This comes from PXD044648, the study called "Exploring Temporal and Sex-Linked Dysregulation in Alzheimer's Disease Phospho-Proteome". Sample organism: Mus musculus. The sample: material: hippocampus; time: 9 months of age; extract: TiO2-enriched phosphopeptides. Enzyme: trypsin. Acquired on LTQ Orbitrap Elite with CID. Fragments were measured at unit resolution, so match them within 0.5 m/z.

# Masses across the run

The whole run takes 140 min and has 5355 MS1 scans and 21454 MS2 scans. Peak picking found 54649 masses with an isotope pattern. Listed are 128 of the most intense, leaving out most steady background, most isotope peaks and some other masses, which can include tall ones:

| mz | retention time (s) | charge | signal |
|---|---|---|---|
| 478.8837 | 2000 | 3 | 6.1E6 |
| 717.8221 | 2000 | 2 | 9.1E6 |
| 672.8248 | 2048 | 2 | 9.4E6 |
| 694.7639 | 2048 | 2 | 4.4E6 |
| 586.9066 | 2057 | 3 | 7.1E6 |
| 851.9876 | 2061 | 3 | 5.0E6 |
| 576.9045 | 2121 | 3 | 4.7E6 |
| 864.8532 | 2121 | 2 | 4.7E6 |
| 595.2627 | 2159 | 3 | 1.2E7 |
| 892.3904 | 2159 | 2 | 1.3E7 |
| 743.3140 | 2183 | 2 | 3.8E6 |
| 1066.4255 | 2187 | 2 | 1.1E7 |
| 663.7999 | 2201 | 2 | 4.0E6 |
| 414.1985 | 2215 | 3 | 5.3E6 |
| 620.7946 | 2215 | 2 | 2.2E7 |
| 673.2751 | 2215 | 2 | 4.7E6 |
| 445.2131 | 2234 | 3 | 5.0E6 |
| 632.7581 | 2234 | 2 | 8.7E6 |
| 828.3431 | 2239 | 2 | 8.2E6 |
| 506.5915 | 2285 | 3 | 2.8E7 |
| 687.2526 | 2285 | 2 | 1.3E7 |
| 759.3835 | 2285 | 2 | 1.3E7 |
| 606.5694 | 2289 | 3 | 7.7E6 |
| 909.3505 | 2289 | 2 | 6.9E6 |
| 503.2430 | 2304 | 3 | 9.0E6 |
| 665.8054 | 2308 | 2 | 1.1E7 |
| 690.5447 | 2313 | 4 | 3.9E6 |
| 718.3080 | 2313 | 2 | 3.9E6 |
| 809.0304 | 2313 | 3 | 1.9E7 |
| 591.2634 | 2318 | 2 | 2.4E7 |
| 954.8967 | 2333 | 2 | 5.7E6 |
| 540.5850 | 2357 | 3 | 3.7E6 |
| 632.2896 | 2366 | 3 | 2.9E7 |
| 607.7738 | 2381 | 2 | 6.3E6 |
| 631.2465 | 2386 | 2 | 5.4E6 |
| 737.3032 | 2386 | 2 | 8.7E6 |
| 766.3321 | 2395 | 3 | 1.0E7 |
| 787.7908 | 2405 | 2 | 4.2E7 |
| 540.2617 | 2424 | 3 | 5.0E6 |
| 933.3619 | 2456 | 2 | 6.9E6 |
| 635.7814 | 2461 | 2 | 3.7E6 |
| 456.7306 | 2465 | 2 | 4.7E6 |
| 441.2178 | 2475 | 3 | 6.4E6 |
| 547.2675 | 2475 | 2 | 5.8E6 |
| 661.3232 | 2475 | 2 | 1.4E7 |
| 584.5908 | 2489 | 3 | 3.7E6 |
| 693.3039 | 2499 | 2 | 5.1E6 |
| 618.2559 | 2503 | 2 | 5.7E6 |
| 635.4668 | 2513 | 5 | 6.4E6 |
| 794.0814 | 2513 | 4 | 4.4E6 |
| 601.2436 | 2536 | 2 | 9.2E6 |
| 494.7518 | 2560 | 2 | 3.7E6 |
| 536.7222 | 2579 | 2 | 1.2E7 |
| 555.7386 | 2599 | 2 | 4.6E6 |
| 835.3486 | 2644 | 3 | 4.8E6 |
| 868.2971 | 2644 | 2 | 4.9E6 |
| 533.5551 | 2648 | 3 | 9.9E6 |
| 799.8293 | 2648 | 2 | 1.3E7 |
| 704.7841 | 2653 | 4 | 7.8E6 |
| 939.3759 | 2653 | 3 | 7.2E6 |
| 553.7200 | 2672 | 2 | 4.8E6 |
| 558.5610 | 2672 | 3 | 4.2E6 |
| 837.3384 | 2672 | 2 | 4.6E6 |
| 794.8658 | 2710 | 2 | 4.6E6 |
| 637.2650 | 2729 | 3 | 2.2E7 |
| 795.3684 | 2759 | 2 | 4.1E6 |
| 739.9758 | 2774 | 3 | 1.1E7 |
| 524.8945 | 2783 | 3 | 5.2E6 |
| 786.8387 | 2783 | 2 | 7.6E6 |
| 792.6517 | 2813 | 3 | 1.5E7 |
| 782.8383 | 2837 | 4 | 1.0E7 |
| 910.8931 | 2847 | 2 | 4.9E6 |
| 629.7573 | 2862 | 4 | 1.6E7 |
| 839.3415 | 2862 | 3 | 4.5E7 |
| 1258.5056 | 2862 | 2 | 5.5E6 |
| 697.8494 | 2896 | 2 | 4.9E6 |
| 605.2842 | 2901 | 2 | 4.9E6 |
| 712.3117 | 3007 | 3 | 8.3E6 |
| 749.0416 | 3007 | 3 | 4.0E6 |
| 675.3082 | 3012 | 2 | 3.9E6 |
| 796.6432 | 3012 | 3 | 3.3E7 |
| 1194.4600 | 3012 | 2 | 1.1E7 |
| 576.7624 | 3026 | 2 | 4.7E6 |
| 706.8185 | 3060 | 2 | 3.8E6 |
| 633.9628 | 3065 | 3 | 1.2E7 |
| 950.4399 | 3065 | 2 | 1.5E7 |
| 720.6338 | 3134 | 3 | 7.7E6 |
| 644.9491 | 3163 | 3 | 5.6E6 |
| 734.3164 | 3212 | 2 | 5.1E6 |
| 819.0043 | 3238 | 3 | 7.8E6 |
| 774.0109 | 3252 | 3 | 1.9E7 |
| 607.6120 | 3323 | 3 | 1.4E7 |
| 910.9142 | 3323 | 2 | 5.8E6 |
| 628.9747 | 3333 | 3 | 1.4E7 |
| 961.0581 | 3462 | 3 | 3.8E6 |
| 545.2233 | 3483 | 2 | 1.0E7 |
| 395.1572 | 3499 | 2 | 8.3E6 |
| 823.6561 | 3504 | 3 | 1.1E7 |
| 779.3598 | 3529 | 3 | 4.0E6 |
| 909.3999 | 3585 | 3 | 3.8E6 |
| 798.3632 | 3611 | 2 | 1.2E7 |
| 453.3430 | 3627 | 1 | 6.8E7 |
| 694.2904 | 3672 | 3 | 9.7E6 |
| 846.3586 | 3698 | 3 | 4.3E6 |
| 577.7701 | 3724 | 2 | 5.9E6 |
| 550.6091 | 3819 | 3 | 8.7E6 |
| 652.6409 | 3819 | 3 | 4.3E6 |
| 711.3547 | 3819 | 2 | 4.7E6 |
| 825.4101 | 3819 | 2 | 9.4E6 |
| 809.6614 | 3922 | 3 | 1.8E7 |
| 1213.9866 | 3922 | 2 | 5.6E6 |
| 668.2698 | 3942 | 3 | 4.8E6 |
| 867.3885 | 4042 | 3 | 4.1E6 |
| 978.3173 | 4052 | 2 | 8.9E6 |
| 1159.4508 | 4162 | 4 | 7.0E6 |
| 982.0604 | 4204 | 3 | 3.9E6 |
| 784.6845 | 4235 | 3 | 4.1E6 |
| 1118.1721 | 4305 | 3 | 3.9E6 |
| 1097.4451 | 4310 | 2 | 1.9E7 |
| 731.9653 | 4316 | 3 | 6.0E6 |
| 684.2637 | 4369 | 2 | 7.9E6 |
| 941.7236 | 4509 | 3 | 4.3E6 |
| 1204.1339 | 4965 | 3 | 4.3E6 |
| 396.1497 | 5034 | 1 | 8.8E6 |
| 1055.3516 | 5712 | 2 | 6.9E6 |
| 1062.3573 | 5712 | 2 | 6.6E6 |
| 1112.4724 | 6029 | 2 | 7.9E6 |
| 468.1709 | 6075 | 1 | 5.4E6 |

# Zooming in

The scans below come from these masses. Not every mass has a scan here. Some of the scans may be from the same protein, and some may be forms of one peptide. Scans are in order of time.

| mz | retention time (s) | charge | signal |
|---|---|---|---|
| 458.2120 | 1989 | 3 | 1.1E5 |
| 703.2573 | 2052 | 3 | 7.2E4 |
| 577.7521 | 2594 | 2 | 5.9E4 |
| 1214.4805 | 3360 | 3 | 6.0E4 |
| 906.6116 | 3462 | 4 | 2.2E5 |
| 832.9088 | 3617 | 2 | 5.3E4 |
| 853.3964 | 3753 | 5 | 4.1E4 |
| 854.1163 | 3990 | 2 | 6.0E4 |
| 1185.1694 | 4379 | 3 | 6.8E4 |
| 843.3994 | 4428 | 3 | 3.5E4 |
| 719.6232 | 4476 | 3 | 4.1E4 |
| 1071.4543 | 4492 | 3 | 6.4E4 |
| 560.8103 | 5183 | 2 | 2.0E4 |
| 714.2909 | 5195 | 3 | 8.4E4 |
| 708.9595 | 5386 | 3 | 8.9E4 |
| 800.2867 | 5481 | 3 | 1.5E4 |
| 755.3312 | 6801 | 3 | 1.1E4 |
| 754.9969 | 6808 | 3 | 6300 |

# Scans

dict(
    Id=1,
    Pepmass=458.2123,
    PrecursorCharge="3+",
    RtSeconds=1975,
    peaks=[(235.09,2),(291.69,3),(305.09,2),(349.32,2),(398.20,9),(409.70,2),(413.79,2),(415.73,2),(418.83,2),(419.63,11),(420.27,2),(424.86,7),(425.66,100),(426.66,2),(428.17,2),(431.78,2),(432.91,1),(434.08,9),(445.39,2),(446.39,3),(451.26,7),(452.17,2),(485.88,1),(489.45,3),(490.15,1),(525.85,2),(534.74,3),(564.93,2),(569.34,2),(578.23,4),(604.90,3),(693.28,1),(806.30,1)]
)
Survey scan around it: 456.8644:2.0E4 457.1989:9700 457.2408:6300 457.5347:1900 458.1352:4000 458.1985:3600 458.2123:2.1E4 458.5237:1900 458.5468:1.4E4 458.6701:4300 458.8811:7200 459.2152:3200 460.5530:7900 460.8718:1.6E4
Annotation:
  434.08 y4
  398.20 b6++
  534.74 b9++
  235.09 b4-H3PO4++
  291.69 b5-H3PO4++
  349.32 b6-H3PO4++
  604.90 b11-H2O++
  425.66 p-H3PO4+++
Proposed peptide: RRSS[Phospho]LDGSESAK, 0.50; RRS[Phospho]SLDGSESAK, 0.50
Source protein: Probable G-protein coupled receptor 162 (Gpr162, Q3UN16)

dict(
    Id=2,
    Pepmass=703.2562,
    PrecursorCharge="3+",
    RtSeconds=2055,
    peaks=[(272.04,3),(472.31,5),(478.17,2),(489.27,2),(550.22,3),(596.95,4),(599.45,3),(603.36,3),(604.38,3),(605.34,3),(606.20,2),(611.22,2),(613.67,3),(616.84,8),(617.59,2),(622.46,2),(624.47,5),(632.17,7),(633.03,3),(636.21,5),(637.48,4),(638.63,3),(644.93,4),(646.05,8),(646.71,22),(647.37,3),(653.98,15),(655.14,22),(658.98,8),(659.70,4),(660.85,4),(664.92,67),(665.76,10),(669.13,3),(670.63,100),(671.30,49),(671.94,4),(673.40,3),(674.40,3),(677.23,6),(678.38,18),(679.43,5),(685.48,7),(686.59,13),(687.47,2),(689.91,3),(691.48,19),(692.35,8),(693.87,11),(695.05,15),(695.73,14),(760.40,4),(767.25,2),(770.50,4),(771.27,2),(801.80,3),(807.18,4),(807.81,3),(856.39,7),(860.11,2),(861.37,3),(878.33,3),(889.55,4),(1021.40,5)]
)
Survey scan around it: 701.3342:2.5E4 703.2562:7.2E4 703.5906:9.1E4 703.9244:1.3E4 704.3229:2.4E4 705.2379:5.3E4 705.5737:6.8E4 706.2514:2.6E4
Annotation:
  489.27 y4
  604.38 y5
  622.46 y11++
  686.59 y12++
  770.50 y13++
  664.92 y18+++
  767.25 b8-H3PO4
  861.37 b17-H3PO4++
  670.63 p-H3PO4+++
Proposed peptide: DSGHGDS[Phospho]EQGDSDHDVTNR, 0.70; DS[Phospho]GHGDSEQGDSDHDVTNR, 0.25
Source protein: MKIAA1400 protein (Pcdh10, Q80TE2)

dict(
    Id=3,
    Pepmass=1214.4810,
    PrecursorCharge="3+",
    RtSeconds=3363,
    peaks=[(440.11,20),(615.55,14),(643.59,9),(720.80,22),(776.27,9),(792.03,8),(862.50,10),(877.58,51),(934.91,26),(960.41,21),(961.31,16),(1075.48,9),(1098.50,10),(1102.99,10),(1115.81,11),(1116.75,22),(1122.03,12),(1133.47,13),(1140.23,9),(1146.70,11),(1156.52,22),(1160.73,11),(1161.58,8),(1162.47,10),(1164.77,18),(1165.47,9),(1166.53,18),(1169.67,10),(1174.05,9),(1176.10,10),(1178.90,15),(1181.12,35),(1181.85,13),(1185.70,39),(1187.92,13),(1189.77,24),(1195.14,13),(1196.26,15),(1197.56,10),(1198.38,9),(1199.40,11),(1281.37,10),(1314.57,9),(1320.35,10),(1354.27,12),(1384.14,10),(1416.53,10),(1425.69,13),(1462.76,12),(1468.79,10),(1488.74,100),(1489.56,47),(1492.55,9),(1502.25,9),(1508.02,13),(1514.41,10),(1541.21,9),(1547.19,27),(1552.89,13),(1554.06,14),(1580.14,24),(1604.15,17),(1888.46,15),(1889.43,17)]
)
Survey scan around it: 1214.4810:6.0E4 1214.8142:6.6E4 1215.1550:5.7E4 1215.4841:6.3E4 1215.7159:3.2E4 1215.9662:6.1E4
Annotation:
  440.11 y4
  792.03 y8
  960.41 y10
  1075.48 y11
  720.80 y16++
  877.58 y19++
  934.91 y20++
  1181.12 y24++
  1354.27 y27++
  1488.74 y30++
  1281.37 b12
  1888.46 b17
  1425.69 b28++
  1416.53 b28-H2O++
  643.59 y14++ or y15-H3PO4++
  1552.89 y31++ or b32-H3PO4++
  961.31 y10 M+1
  1889.43 b17 M+1
Proposed peptide: NSAYTEPGDSC[Carbamidomethyl]VDM[Oxidation]ETDPSEGPGPGDPAGGGT[Phospho]PPAR, 0.90
Source protein: Voltage-dependent L-type calcium channel subunit beta-1 (Cacnb1, Q8R3Z5)

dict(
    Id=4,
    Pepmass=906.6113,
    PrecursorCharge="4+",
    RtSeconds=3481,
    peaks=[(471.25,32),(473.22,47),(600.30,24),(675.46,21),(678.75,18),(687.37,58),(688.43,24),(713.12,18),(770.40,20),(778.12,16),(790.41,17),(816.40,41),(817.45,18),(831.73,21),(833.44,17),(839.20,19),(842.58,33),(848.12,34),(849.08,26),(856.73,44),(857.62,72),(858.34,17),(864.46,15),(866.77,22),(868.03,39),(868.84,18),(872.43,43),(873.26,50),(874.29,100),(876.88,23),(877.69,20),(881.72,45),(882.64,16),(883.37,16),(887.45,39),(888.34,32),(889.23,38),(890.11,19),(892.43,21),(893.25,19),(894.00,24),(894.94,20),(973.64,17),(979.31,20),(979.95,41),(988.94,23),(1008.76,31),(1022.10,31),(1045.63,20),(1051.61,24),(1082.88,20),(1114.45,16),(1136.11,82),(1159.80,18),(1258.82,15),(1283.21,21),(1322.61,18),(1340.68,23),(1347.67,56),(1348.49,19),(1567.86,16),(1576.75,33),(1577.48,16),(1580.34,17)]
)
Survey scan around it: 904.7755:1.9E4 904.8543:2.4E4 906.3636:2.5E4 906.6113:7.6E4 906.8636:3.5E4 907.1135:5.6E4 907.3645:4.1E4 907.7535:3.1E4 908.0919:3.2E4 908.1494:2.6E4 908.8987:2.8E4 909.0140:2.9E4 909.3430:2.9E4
Annotation:
  471.25 y5
  600.30 y6
  687.37 y7
  816.40 y8
  973.64 y17++
  1022.10 y18++
  1580.34 b13
  1283.21 b21++
  1347.67 b22++
  1576.75 b26++
  873.26 b8-H3PO4
  881.72 p-H3PO4++++
  688.43 y7 M+1
  817.45 y8 M+1
Proposed peptide: EADEEDS[Phospho]DEETSYPERSEQEEELESEPGVAK picked at isotope +1, 0.30; EADEEDSDEETS[Phospho]YPERSEQEEELESEPGVAK picked at isotope +1, 0.25; EADEEDSDEET[Phospho]SYPERSEQEEELESEPGVAK picked at isotope +1, 0.20; EADEEDSDEETSY[Phospho]PERSEQEEELESEPGVAK picked at isotope +1, 0.15
Source protein: Mitochondrial transcription rescue factor 1 (Mtres1, Q9CQF4)

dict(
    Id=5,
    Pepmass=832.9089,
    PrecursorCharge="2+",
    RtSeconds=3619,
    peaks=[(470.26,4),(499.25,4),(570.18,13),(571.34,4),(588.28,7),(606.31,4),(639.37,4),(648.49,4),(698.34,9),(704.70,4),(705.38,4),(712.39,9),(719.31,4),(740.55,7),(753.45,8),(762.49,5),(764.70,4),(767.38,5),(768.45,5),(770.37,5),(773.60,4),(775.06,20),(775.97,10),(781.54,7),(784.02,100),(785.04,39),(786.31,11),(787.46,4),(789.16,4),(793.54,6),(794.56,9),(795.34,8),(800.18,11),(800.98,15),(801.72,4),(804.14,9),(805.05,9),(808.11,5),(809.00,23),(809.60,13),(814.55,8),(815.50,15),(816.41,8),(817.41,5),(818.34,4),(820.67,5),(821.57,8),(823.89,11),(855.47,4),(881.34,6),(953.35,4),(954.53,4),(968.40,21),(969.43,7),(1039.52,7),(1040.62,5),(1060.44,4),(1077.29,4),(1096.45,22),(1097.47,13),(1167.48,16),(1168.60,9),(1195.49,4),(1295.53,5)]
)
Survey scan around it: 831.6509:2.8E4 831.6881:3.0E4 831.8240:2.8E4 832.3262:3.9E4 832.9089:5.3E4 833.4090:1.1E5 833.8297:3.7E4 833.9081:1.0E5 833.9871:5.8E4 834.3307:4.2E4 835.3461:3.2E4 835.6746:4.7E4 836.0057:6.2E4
Annotation:
  588.28 y5
  786.31 y7
  953.35 y8
  1195.49 y10
  470.26 b4
  712.39 b6
  570.18 y5-H2O
  855.47 y8-H3PO4
  781.54 b7-H3PO4
  1060.44 b9-NH3
  784.02 p-H3PO4++
  823.89 p-H2O++
  787.46 y7 M+1
Proposed peptide: KLIDLES[Phospho]PTPESQK, 0.85
Source protein: Signal-induced proliferation-associated 1-like protein 1 (Sipa1l1, Q8C0T5)

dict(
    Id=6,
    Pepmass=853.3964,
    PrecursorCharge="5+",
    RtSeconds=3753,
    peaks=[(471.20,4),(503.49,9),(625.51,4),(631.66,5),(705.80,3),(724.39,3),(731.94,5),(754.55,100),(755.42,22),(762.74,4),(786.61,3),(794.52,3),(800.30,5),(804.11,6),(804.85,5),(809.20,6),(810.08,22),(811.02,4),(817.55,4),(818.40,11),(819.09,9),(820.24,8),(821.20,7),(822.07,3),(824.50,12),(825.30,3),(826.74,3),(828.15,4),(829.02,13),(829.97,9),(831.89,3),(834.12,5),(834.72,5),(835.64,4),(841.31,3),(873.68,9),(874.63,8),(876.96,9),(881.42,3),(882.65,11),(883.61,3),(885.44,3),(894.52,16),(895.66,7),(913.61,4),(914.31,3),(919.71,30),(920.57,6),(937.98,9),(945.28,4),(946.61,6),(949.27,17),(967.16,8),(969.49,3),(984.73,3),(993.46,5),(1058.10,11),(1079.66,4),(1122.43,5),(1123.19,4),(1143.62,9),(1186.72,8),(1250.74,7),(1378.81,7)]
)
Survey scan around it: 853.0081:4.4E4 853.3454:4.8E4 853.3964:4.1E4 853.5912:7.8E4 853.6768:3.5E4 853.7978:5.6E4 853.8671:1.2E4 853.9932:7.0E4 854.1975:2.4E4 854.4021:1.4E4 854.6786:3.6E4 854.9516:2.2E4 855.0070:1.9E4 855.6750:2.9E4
Annotation:
  754.55 y13++
  818.40 y14++
  882.65 y15++
  471.20 b6
  913.61 b10
  993.46 b19++
  1058.10 b20++
  1186.72 b22++
  1250.74 b23++
Proposed peptide: LSAGAAPSEES[Phospho]PERPVEPTEEQQQQPPTEDPQFLHQAK, 0.75; LSAGAAPS[Phospho]EESPERPVEPTEEQQQQPPTEDPQFLHQAK, 0.10
Source protein: Synapse-associated protein 1 (Syap1, Q9D5V6)

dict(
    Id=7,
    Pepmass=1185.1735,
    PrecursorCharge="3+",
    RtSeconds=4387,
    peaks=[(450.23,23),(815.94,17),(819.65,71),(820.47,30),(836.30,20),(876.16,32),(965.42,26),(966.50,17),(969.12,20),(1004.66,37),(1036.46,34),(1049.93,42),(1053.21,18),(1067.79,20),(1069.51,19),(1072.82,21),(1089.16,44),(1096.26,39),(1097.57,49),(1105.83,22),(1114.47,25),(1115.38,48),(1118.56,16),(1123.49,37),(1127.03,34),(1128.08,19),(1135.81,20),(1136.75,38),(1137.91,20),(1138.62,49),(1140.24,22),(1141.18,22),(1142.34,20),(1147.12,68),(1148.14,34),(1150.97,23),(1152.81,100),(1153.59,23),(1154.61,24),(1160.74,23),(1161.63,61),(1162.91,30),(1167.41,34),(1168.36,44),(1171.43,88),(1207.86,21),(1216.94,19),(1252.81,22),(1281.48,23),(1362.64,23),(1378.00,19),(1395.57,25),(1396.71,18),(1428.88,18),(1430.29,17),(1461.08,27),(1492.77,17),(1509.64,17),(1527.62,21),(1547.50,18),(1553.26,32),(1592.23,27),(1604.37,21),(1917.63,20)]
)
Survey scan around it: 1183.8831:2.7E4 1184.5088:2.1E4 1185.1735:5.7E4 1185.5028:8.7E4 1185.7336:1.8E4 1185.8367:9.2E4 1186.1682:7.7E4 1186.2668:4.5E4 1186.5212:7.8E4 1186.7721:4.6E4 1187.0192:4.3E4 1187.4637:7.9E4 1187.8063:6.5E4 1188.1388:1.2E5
Annotation:
  450.23 y4
  836.30 y8
  965.42 y9
  1036.46 y10
  1123.49 y11
  1281.48 y13
  1395.57 y14
  1509.64 y15
  819.65 y16++
  876.16 y17++
  969.12 y19++
  1004.66 y20++
  1097.57 y22++
  1171.43 y23++
  1527.62 y29++
  1114.47 b10
  1136.75 b21++
  1492.77 y15-NH3
  1604.37 y31-H2O++
  1115.38 b11-H3PO4
  1167.41 b23-H3PO4++
  1152.81 p-H3PO4+++
  966.50 y9 M+1
  1396.71 y14 M+1
Proposed peptide: LSQTAS[Phospho]EDSDVFGEADAIQNNGTSAEDTAVTDSK, 0.30; LS[Phospho]QTASEDSDVFGEADAIQNNGTSAEDTAVTDSK, 0.30; LSQT[Phospho]ASEDSDVFGEADAIQNNGTSAEDTAVTDSK, 0.15; LSQTASEDS[Phospho]DVFGEADAIQNNGTSAEDTAVTDSK, 0.15
Source protein: Myelin basic protein (Mbp, P04370)

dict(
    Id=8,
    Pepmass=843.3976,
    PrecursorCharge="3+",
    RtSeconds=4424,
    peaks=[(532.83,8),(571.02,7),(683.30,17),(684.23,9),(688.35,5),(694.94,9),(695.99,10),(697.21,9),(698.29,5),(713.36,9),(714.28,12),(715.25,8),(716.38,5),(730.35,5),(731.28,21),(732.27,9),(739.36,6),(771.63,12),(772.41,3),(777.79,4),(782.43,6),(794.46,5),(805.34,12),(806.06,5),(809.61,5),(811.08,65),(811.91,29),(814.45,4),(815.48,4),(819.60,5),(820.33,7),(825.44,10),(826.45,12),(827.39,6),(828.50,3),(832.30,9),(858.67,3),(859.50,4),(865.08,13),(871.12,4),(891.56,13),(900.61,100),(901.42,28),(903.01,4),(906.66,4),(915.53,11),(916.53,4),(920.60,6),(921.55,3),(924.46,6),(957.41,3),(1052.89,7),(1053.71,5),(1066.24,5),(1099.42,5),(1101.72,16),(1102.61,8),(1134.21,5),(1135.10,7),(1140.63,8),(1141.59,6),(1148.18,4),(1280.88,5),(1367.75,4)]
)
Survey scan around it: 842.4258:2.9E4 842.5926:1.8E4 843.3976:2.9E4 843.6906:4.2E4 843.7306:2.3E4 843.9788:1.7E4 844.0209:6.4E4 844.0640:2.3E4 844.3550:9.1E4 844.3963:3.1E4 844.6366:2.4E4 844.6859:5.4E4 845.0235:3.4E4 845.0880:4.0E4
Annotation:
  688.35 y6
  1140.63 y10
  1101.72 y19++
  924.46 b8
  694.94 b12++
  1148.18 b20++
  532.83 b10-H3PO4++
  815.48 b15-H3PO4++
  811.08 p-H3PO4+++
  1141.59 y10 M+1
Proposed peptide: TPQPC[Carbamidomethyl]SRPAS[Phospho]PEPELLPELDSK, 0.85
Source protein: Kinesin-like protein KIF1A (Kif1a, P33173)

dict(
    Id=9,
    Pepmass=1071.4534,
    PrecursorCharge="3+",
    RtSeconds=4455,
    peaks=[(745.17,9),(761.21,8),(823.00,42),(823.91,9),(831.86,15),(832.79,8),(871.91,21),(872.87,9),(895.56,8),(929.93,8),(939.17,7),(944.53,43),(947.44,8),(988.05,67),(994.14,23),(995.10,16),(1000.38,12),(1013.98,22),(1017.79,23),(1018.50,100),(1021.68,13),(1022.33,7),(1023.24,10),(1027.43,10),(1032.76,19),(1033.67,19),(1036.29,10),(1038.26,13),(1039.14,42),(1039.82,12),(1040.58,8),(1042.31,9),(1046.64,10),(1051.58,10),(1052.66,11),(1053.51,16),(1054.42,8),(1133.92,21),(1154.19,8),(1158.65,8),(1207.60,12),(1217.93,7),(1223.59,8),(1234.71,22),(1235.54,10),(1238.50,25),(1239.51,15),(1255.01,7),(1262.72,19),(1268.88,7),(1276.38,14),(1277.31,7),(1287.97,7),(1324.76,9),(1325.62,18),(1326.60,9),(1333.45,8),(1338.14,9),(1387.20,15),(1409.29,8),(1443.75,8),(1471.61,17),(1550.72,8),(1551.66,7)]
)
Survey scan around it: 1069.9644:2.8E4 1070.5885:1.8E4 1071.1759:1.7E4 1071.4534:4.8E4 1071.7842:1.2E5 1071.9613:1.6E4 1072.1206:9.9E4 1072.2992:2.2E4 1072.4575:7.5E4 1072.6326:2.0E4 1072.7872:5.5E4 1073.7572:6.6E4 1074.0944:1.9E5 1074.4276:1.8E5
Annotation:
  745.17 y6
  947.44 y8
  1409.29 y12
  831.86 y14++
  944.53 y17++
  988.05 y18++
  1443.75 y26++
  1238.50 b11
  1325.62 b12
  1550.72 b15
  1133.92 b21++
  1234.71 b23++
  823.00 y14-H2O++
  895.56 y17-H3PO4++
  939.17 y18-H3PO4++
  1324.76 b25-H2O++
  1039.14 p-H3PO4+++
  1239.51 b11 M+1
  1326.60 b12 M+1
  1551.66 b15 M+1
Proposed peptide: QVVEYYASQGISPGAPRPST[Phospho]PAMTPS[Phospho]PS[Phospho]P, 0.20; QVVEYYASQGISPGAPRPST[Phospho]PAMT[Phospho]PSPS[Phospho]P, 0.20; QVVEYYASQGISPGAPRPST[Phospho]PAMT[Phospho]PS[Phospho]PSP, 0.15; QVVEYYASQGISPGAPRPS[Phospho]TPAMTPS[Phospho]PS[Phospho]P, 0.10
Source protein: Copine-6 (Cpne6, Q9Z140), if the peptide is right

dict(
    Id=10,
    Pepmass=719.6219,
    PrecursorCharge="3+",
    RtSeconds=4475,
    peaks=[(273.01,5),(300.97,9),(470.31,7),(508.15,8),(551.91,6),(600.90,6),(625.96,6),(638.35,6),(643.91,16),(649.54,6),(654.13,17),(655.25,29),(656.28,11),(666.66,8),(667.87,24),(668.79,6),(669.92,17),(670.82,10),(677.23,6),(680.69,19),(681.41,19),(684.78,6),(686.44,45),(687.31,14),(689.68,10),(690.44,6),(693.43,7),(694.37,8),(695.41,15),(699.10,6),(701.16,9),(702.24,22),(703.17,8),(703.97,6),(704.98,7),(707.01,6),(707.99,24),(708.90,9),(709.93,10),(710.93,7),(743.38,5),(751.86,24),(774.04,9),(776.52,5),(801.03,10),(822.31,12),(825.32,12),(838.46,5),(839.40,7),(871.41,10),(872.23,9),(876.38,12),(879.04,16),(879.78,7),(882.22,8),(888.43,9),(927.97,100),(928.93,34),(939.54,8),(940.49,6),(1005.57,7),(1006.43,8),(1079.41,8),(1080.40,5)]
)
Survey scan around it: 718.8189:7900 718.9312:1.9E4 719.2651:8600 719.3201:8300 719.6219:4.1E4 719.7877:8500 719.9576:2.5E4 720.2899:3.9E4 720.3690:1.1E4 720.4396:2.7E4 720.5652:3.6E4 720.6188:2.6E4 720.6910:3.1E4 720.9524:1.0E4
Annotation:
  508.15 y4
  655.25 y5
  882.22 y8
  939.54 y9
  470.31 y9++
  551.91 y10++
  643.91 y12++
  839.40 y15++
  666.66 b13++
  695.41 b14++
  751.86 b15++
  879.04 y16-H2O++
  686.44 b14-H2O++
  776.52 b16-H3PO4++
  825.32 y7 or b16++
  656.28 y5 M+1
  940.49 y9 M+1
Proposed peptide: GASS[Phospho]PDM[Oxidation]EPSYGGGLFDM[Oxidation]VK, 0.60; GAS[Phospho]SPDM[Oxidation]EPSYGGGLFDM[Oxidation]VK, 0.20; GASSPDM[Oxidation]EPS[Phospho]YGGGLFDM[Oxidation]VK, 0.10
Source protein: Auxilin (Dnajc6, Q80TZ3)

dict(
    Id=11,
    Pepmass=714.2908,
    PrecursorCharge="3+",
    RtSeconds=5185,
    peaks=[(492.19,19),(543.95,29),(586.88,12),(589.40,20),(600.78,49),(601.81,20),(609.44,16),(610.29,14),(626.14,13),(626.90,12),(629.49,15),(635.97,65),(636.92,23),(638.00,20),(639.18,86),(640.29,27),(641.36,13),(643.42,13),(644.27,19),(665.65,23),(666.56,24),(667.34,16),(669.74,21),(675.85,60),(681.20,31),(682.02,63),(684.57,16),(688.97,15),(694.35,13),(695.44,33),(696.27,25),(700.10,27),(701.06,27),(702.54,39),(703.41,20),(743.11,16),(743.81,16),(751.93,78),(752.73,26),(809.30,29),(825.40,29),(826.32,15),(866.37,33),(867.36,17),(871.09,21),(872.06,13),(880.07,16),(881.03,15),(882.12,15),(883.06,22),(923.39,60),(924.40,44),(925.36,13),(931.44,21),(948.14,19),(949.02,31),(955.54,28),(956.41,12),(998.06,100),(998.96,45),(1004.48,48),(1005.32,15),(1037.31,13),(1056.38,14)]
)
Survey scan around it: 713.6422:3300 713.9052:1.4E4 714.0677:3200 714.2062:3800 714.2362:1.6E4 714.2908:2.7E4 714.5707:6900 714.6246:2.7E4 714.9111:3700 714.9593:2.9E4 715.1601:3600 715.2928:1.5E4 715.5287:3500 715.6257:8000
Annotation:
  492.19 y4
  639.18 y5
  809.30 y7
  866.37 y8
  923.39 y9
  543.95 y10++
  635.97 y12++
  880.07 y16++
  695.44 b14++
  751.93 b15++
  825.40 b16++
  998.06 b19++
  600.78 b11-H2O++
  949.02 b19-H3PO4++
  682.02 p-H3PO4+++
  640.29 y5 M+1
  867.36 y8 M+1
  924.40 y9 M+1
Proposed peptide: GASS[Phospho]PDM[Oxidation]EPSYGGGLFDMVK, 0.80; GAS[Phospho]SPDM[Oxidation]EPSYGGGLFDMVK, 0.20
Source protein: Auxilin (Dnajc6, Q80TZ3)

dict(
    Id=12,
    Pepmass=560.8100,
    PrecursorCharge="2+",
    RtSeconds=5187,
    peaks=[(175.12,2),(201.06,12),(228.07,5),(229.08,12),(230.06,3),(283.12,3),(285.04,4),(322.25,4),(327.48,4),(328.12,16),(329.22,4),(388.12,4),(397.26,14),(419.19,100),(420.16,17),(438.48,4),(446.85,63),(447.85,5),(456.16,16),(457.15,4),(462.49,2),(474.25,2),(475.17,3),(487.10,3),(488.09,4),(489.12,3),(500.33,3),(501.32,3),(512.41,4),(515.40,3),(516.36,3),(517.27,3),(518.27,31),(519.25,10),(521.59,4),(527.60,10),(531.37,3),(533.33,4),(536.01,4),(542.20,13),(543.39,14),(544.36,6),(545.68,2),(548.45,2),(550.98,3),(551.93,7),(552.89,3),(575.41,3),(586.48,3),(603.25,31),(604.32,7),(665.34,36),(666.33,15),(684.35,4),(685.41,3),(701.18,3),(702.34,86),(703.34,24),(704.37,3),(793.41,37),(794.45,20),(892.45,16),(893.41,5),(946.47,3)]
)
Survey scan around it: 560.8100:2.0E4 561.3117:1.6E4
Annotation:
  175.12 y1
  322.25 y2
  419.19 y3
  518.27 y4
  665.34 y5
  793.41 y6
  397.26 y6++
  892.45 y7
  446.85 y7++
  229.08 b2
  328.12 b3
  456.16 b4
  603.25 b5
  702.34 b6
  946.47 b8
  501.32 y4-NH3
  684.35 b6-H2O
  201.06 a2
  420.16 y3 M+1
  457.15 b4 M+1
  519.25 y4 M+1
  604.32 b5 M+1
  666.33 y5 M+1
  703.34 b6 M+1
  794.45 y6 M+1
  893.41 y7 M+1
Proposed peptide: DIVQFVPFR, 0.99
Source protein: Copine-6 (Cpne6, Q9Z140) (or a close relative)

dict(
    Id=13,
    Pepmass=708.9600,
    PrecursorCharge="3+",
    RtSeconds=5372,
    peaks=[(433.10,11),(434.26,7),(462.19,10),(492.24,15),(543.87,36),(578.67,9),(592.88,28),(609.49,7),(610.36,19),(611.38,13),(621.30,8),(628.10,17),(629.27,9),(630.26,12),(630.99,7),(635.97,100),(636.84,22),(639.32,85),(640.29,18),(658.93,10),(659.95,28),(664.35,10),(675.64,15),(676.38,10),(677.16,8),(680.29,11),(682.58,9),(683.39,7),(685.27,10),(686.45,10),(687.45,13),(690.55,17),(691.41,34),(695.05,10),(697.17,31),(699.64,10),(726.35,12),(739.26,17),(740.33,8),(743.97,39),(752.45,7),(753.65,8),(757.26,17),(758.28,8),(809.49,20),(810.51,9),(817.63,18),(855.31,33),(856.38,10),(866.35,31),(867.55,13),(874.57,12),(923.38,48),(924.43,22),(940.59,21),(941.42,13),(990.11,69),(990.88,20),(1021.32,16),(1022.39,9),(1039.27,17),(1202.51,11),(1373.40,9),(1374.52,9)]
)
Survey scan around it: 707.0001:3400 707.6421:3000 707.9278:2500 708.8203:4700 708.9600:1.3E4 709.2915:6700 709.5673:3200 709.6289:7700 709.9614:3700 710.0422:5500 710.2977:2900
Annotation:
  492.24 y4
  639.32 y5
  752.45 y6
  809.49 y7
  866.35 y8
  923.38 y9
  543.87 y10++
  635.97 y12++
  726.35 b7
  855.31 b8
  1039.27 b10
  1202.51 b11
  630.26 b12++
  658.93 b13++
  1373.40 b14
  687.45 b14++
  743.97 b15++
  817.63 b16++
  940.59 b18++
  990.11 b19++
  691.41 y13-H2O++
  628.10 b7-H3PO4
  1021.32 b10-H2O
  592.88 b11-H2O++
  609.49 b13-H3PO4++
  695.05 b15-H3PO4++
  462.19 b5-H2O or y9++
  676.38 p-H3PO4+++
  640.29 y5 M+1
  810.51 y7 M+1
  856.38 b8 M+1
  867.55 y8 M+1
  924.43 y9 M+1
  1022.39 b10-H2O M+1
  1374.52 b14 M+1
Proposed peptide: GASS[Phospho]PDMEPSYGGGLFDMVK, 0.70; GAS[Phospho]SPDMEPSYGGGLFDMVK, 0.20
Source protein: Auxilin (Dnajc6, Q80TZ3)

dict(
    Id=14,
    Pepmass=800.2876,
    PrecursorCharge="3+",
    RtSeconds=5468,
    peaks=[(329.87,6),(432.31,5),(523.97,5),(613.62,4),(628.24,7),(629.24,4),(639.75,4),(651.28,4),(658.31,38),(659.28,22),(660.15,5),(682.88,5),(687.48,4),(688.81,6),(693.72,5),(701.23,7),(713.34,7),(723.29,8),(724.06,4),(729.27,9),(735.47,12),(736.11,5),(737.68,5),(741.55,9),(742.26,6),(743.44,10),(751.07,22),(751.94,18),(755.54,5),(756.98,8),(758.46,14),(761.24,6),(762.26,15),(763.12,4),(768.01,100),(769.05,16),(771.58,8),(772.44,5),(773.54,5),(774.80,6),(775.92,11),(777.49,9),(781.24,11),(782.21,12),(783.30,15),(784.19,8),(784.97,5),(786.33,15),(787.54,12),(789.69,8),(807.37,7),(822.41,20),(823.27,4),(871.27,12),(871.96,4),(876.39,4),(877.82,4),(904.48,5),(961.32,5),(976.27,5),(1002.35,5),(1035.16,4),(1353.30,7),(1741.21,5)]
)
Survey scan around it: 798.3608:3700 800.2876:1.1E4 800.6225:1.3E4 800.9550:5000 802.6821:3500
Annotation:
  432.31 y3
  658.31 y5
  329.87 y5++
  786.33 y6
  523.97 y8++
  781.24 y12++
  1002.35 y15++
  723.29 b5
  1353.30 b10
  751.07 b11++
  807.37 b12++
  628.24 b10-H3PO4++
  741.55 b11-H2O++
  758.46 b12-H3PO4++
  822.41 b13-H3PO4++
  871.27 b13++ or b14-H3PO4++
  768.01 p-H3PO4+++
Proposed peptide: LS[Phospho]DC[Carbamidomethyl]S[Phospho]DYS[Phospho]GQFLQPEAWR, 0.40; LS[Phospho]DC[Carbamidomethyl]SDY[Phospho]S[Phospho]GQFLQPEAWR, 0.20; LS[Phospho]DC[Carbamidomethyl]S[Phospho]DY[Phospho]SGQFLQPEAWR, 0.15; LSDC[Carbamidomethyl]S[Phospho]DY[Phospho]S[Phospho]GQFLQPEAWR, 0.05
Source protein: Voltage-dependent calcium channel gamma-7 subunit (Cacng7, P62956)

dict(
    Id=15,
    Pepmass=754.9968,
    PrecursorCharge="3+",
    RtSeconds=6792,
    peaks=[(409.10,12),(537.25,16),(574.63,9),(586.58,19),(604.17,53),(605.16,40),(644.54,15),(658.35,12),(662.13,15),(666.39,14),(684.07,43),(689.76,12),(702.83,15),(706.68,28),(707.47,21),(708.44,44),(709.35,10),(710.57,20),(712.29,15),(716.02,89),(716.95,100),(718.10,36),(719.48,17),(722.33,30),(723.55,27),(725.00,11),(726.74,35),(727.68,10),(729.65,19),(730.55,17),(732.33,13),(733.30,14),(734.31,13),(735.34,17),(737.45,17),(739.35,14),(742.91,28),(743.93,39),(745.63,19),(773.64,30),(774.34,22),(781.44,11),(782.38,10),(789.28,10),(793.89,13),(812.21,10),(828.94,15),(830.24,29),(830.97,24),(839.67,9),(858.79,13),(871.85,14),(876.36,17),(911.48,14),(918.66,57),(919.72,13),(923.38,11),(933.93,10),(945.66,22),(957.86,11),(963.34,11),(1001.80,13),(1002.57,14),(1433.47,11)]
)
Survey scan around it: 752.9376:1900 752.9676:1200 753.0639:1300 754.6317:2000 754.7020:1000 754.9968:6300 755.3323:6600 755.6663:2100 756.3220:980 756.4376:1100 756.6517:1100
Annotation:
  604.17 y6
  537.25 y10++
  644.54 y12++
  708.44 y13++
  1433.47 b12
  773.64 b13++
  858.79 b15++
  1001.80 b18++
  725.00 b13-H3PO4++
  781.44 b14-H3PO4++
  830.24 y8 or b14++
  722.33 p-H3PO4+++
Proposed peptide: S[Phospho]SSS[Phospho]PELQTLQDILGDLGDK, 0.30; SSS[Phospho]S[Phospho]PELQTLQDILGDLGDK, 0.20; SS[Phospho]SS[Phospho]PELQTLQDILGDLGDK, 0.20; S[Phospho]SS[Phospho]SPELQTLQDILGDLGDK, 0.05
Source protein: Tuberin (Tsc2, Q61037), if the peptide is right

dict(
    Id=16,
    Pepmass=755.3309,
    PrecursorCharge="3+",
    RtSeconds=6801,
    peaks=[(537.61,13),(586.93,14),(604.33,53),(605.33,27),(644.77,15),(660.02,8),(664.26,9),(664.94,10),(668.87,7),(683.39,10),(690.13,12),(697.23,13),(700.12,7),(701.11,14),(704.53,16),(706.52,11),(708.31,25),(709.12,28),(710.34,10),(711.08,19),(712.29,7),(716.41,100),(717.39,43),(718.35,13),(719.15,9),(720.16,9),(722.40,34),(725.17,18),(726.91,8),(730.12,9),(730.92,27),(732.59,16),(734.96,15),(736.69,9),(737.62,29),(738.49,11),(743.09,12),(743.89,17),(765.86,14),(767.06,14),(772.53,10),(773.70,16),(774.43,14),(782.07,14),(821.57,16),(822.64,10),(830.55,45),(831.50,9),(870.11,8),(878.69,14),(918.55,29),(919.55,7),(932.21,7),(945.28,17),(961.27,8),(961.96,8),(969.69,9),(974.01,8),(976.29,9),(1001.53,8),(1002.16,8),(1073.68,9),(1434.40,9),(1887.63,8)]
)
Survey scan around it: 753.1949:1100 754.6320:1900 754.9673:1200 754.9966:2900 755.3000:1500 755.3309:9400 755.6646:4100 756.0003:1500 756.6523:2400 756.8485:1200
Annotation:
  604.33 y6
  945.28 y9
  1073.68 y10
  537.61 y10++
  644.77 y12++
  961.96 y17++
  976.29 b8
  660.02 b11++
  773.70 b13++
  1001.53 b18++
  586.93 b10-H2O++
  725.17 b13-H3PO4++
  821.57 b14-H2O++
  708.31 y13++ or b12-H2O++
  830.55 y8 or b14++
  722.40 p-H3PO4+++
  605.33 y6 M+1
Proposed peptide: S[Phospho]SSS[Phospho]PELQTLQDILGDLGDK picked at isotope +1, 0.30; SSS[Phospho]S[Phospho]PELQTLQDILGDLGDK picked at isotope +1, 0.20; SS[Phospho]SS[Phospho]PELQTLQDILGDLGDK picked at isotope +1, 0.20; S[Phospho]SS[Phospho]SPELQTLQDILGDLGDK picked at isotope +1, 0.05
Source protein: Tuberin (Tsc2, Q61037), if the peptide is right

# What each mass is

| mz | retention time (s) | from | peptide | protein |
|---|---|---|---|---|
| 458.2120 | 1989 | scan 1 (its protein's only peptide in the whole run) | RRSS[Phospho]LDGSESAK (site uncertain) | Gpr162 (rests on one peptide) |
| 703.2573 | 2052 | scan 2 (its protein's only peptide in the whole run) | DSGHGDS[Phospho]EQGDSDHDVTNR (site uncertain) | Pcdh10 (rests on one peptide) |
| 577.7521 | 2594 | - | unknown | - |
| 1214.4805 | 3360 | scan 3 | NSAYTEPGDSC[Carbamidomethyl]VDM[Oxidation]ETDPSEGPGPGDPAGGGT[Phospho]PPAR | Cacnb1 |
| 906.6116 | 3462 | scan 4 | EADEEDS[Phospho]DEETSYPERSEQEEELESEPGVAK picked at isotope +1 (site uncertain) | Mtres1 |
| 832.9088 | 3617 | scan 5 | KLIDLES[Phospho]PTPESQK | Sipa1l1 |
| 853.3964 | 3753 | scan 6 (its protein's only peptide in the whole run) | LSAGAAPSEES[Phospho]PERPVEPTEEQQQQPPTEDPQFLHQAK (site uncertain) | Syap1 (rests on one peptide) |
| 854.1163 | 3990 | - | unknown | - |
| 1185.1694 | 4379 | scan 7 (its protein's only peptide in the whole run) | LSQTAS[Phospho]EDSDVFGEADAIQNNGTSAEDTAVTDSK (site uncertain) | Mbp (rests on one peptide) |
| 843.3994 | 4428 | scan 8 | TPQPC[Carbamidomethyl]SRPAS[Phospho]PEPELLPELDSK | Kif1a |
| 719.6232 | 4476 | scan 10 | GASS[Phospho]PDM[Oxidation]EPSYGGGLFDM[Oxidation]VK (site uncertain) | Dnajc6 |
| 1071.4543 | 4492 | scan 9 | QVVEYYASQGISPGAPRPST[Phospho]PAMTPS[Phospho]PS[Phospho]P (only a guess) | Cpne6, if the peptide is right |
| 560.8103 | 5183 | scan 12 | DIVQFVPFR | Cpne6 (or a close relative) |
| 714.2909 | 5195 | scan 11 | GASS[Phospho]PDM[Oxidation]EPSYGGGLFDMVK (site uncertain) | Dnajc6 |
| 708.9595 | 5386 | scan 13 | GASS[Phospho]PDMEPSYGGGLFDMVK (site uncertain) | Dnajc6 |
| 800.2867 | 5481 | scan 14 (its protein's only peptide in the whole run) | LS[Phospho]DC[Carbamidomethyl]S[Phospho]DYS[Phospho]GQFLQPEAWR (site uncertain) | Cacng7 (rests on one peptide) |
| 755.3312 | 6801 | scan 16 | S[Phospho]SSS[Phospho]PELQTLQDILGDLGDK picked at isotope +1 (only a guess) | Tsc2, if the peptide is right |
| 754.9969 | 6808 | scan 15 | S[Phospho]SSS[Phospho]PELQTLQDILGDLGDK (only a guess) | Tsc2, if the peptide is right |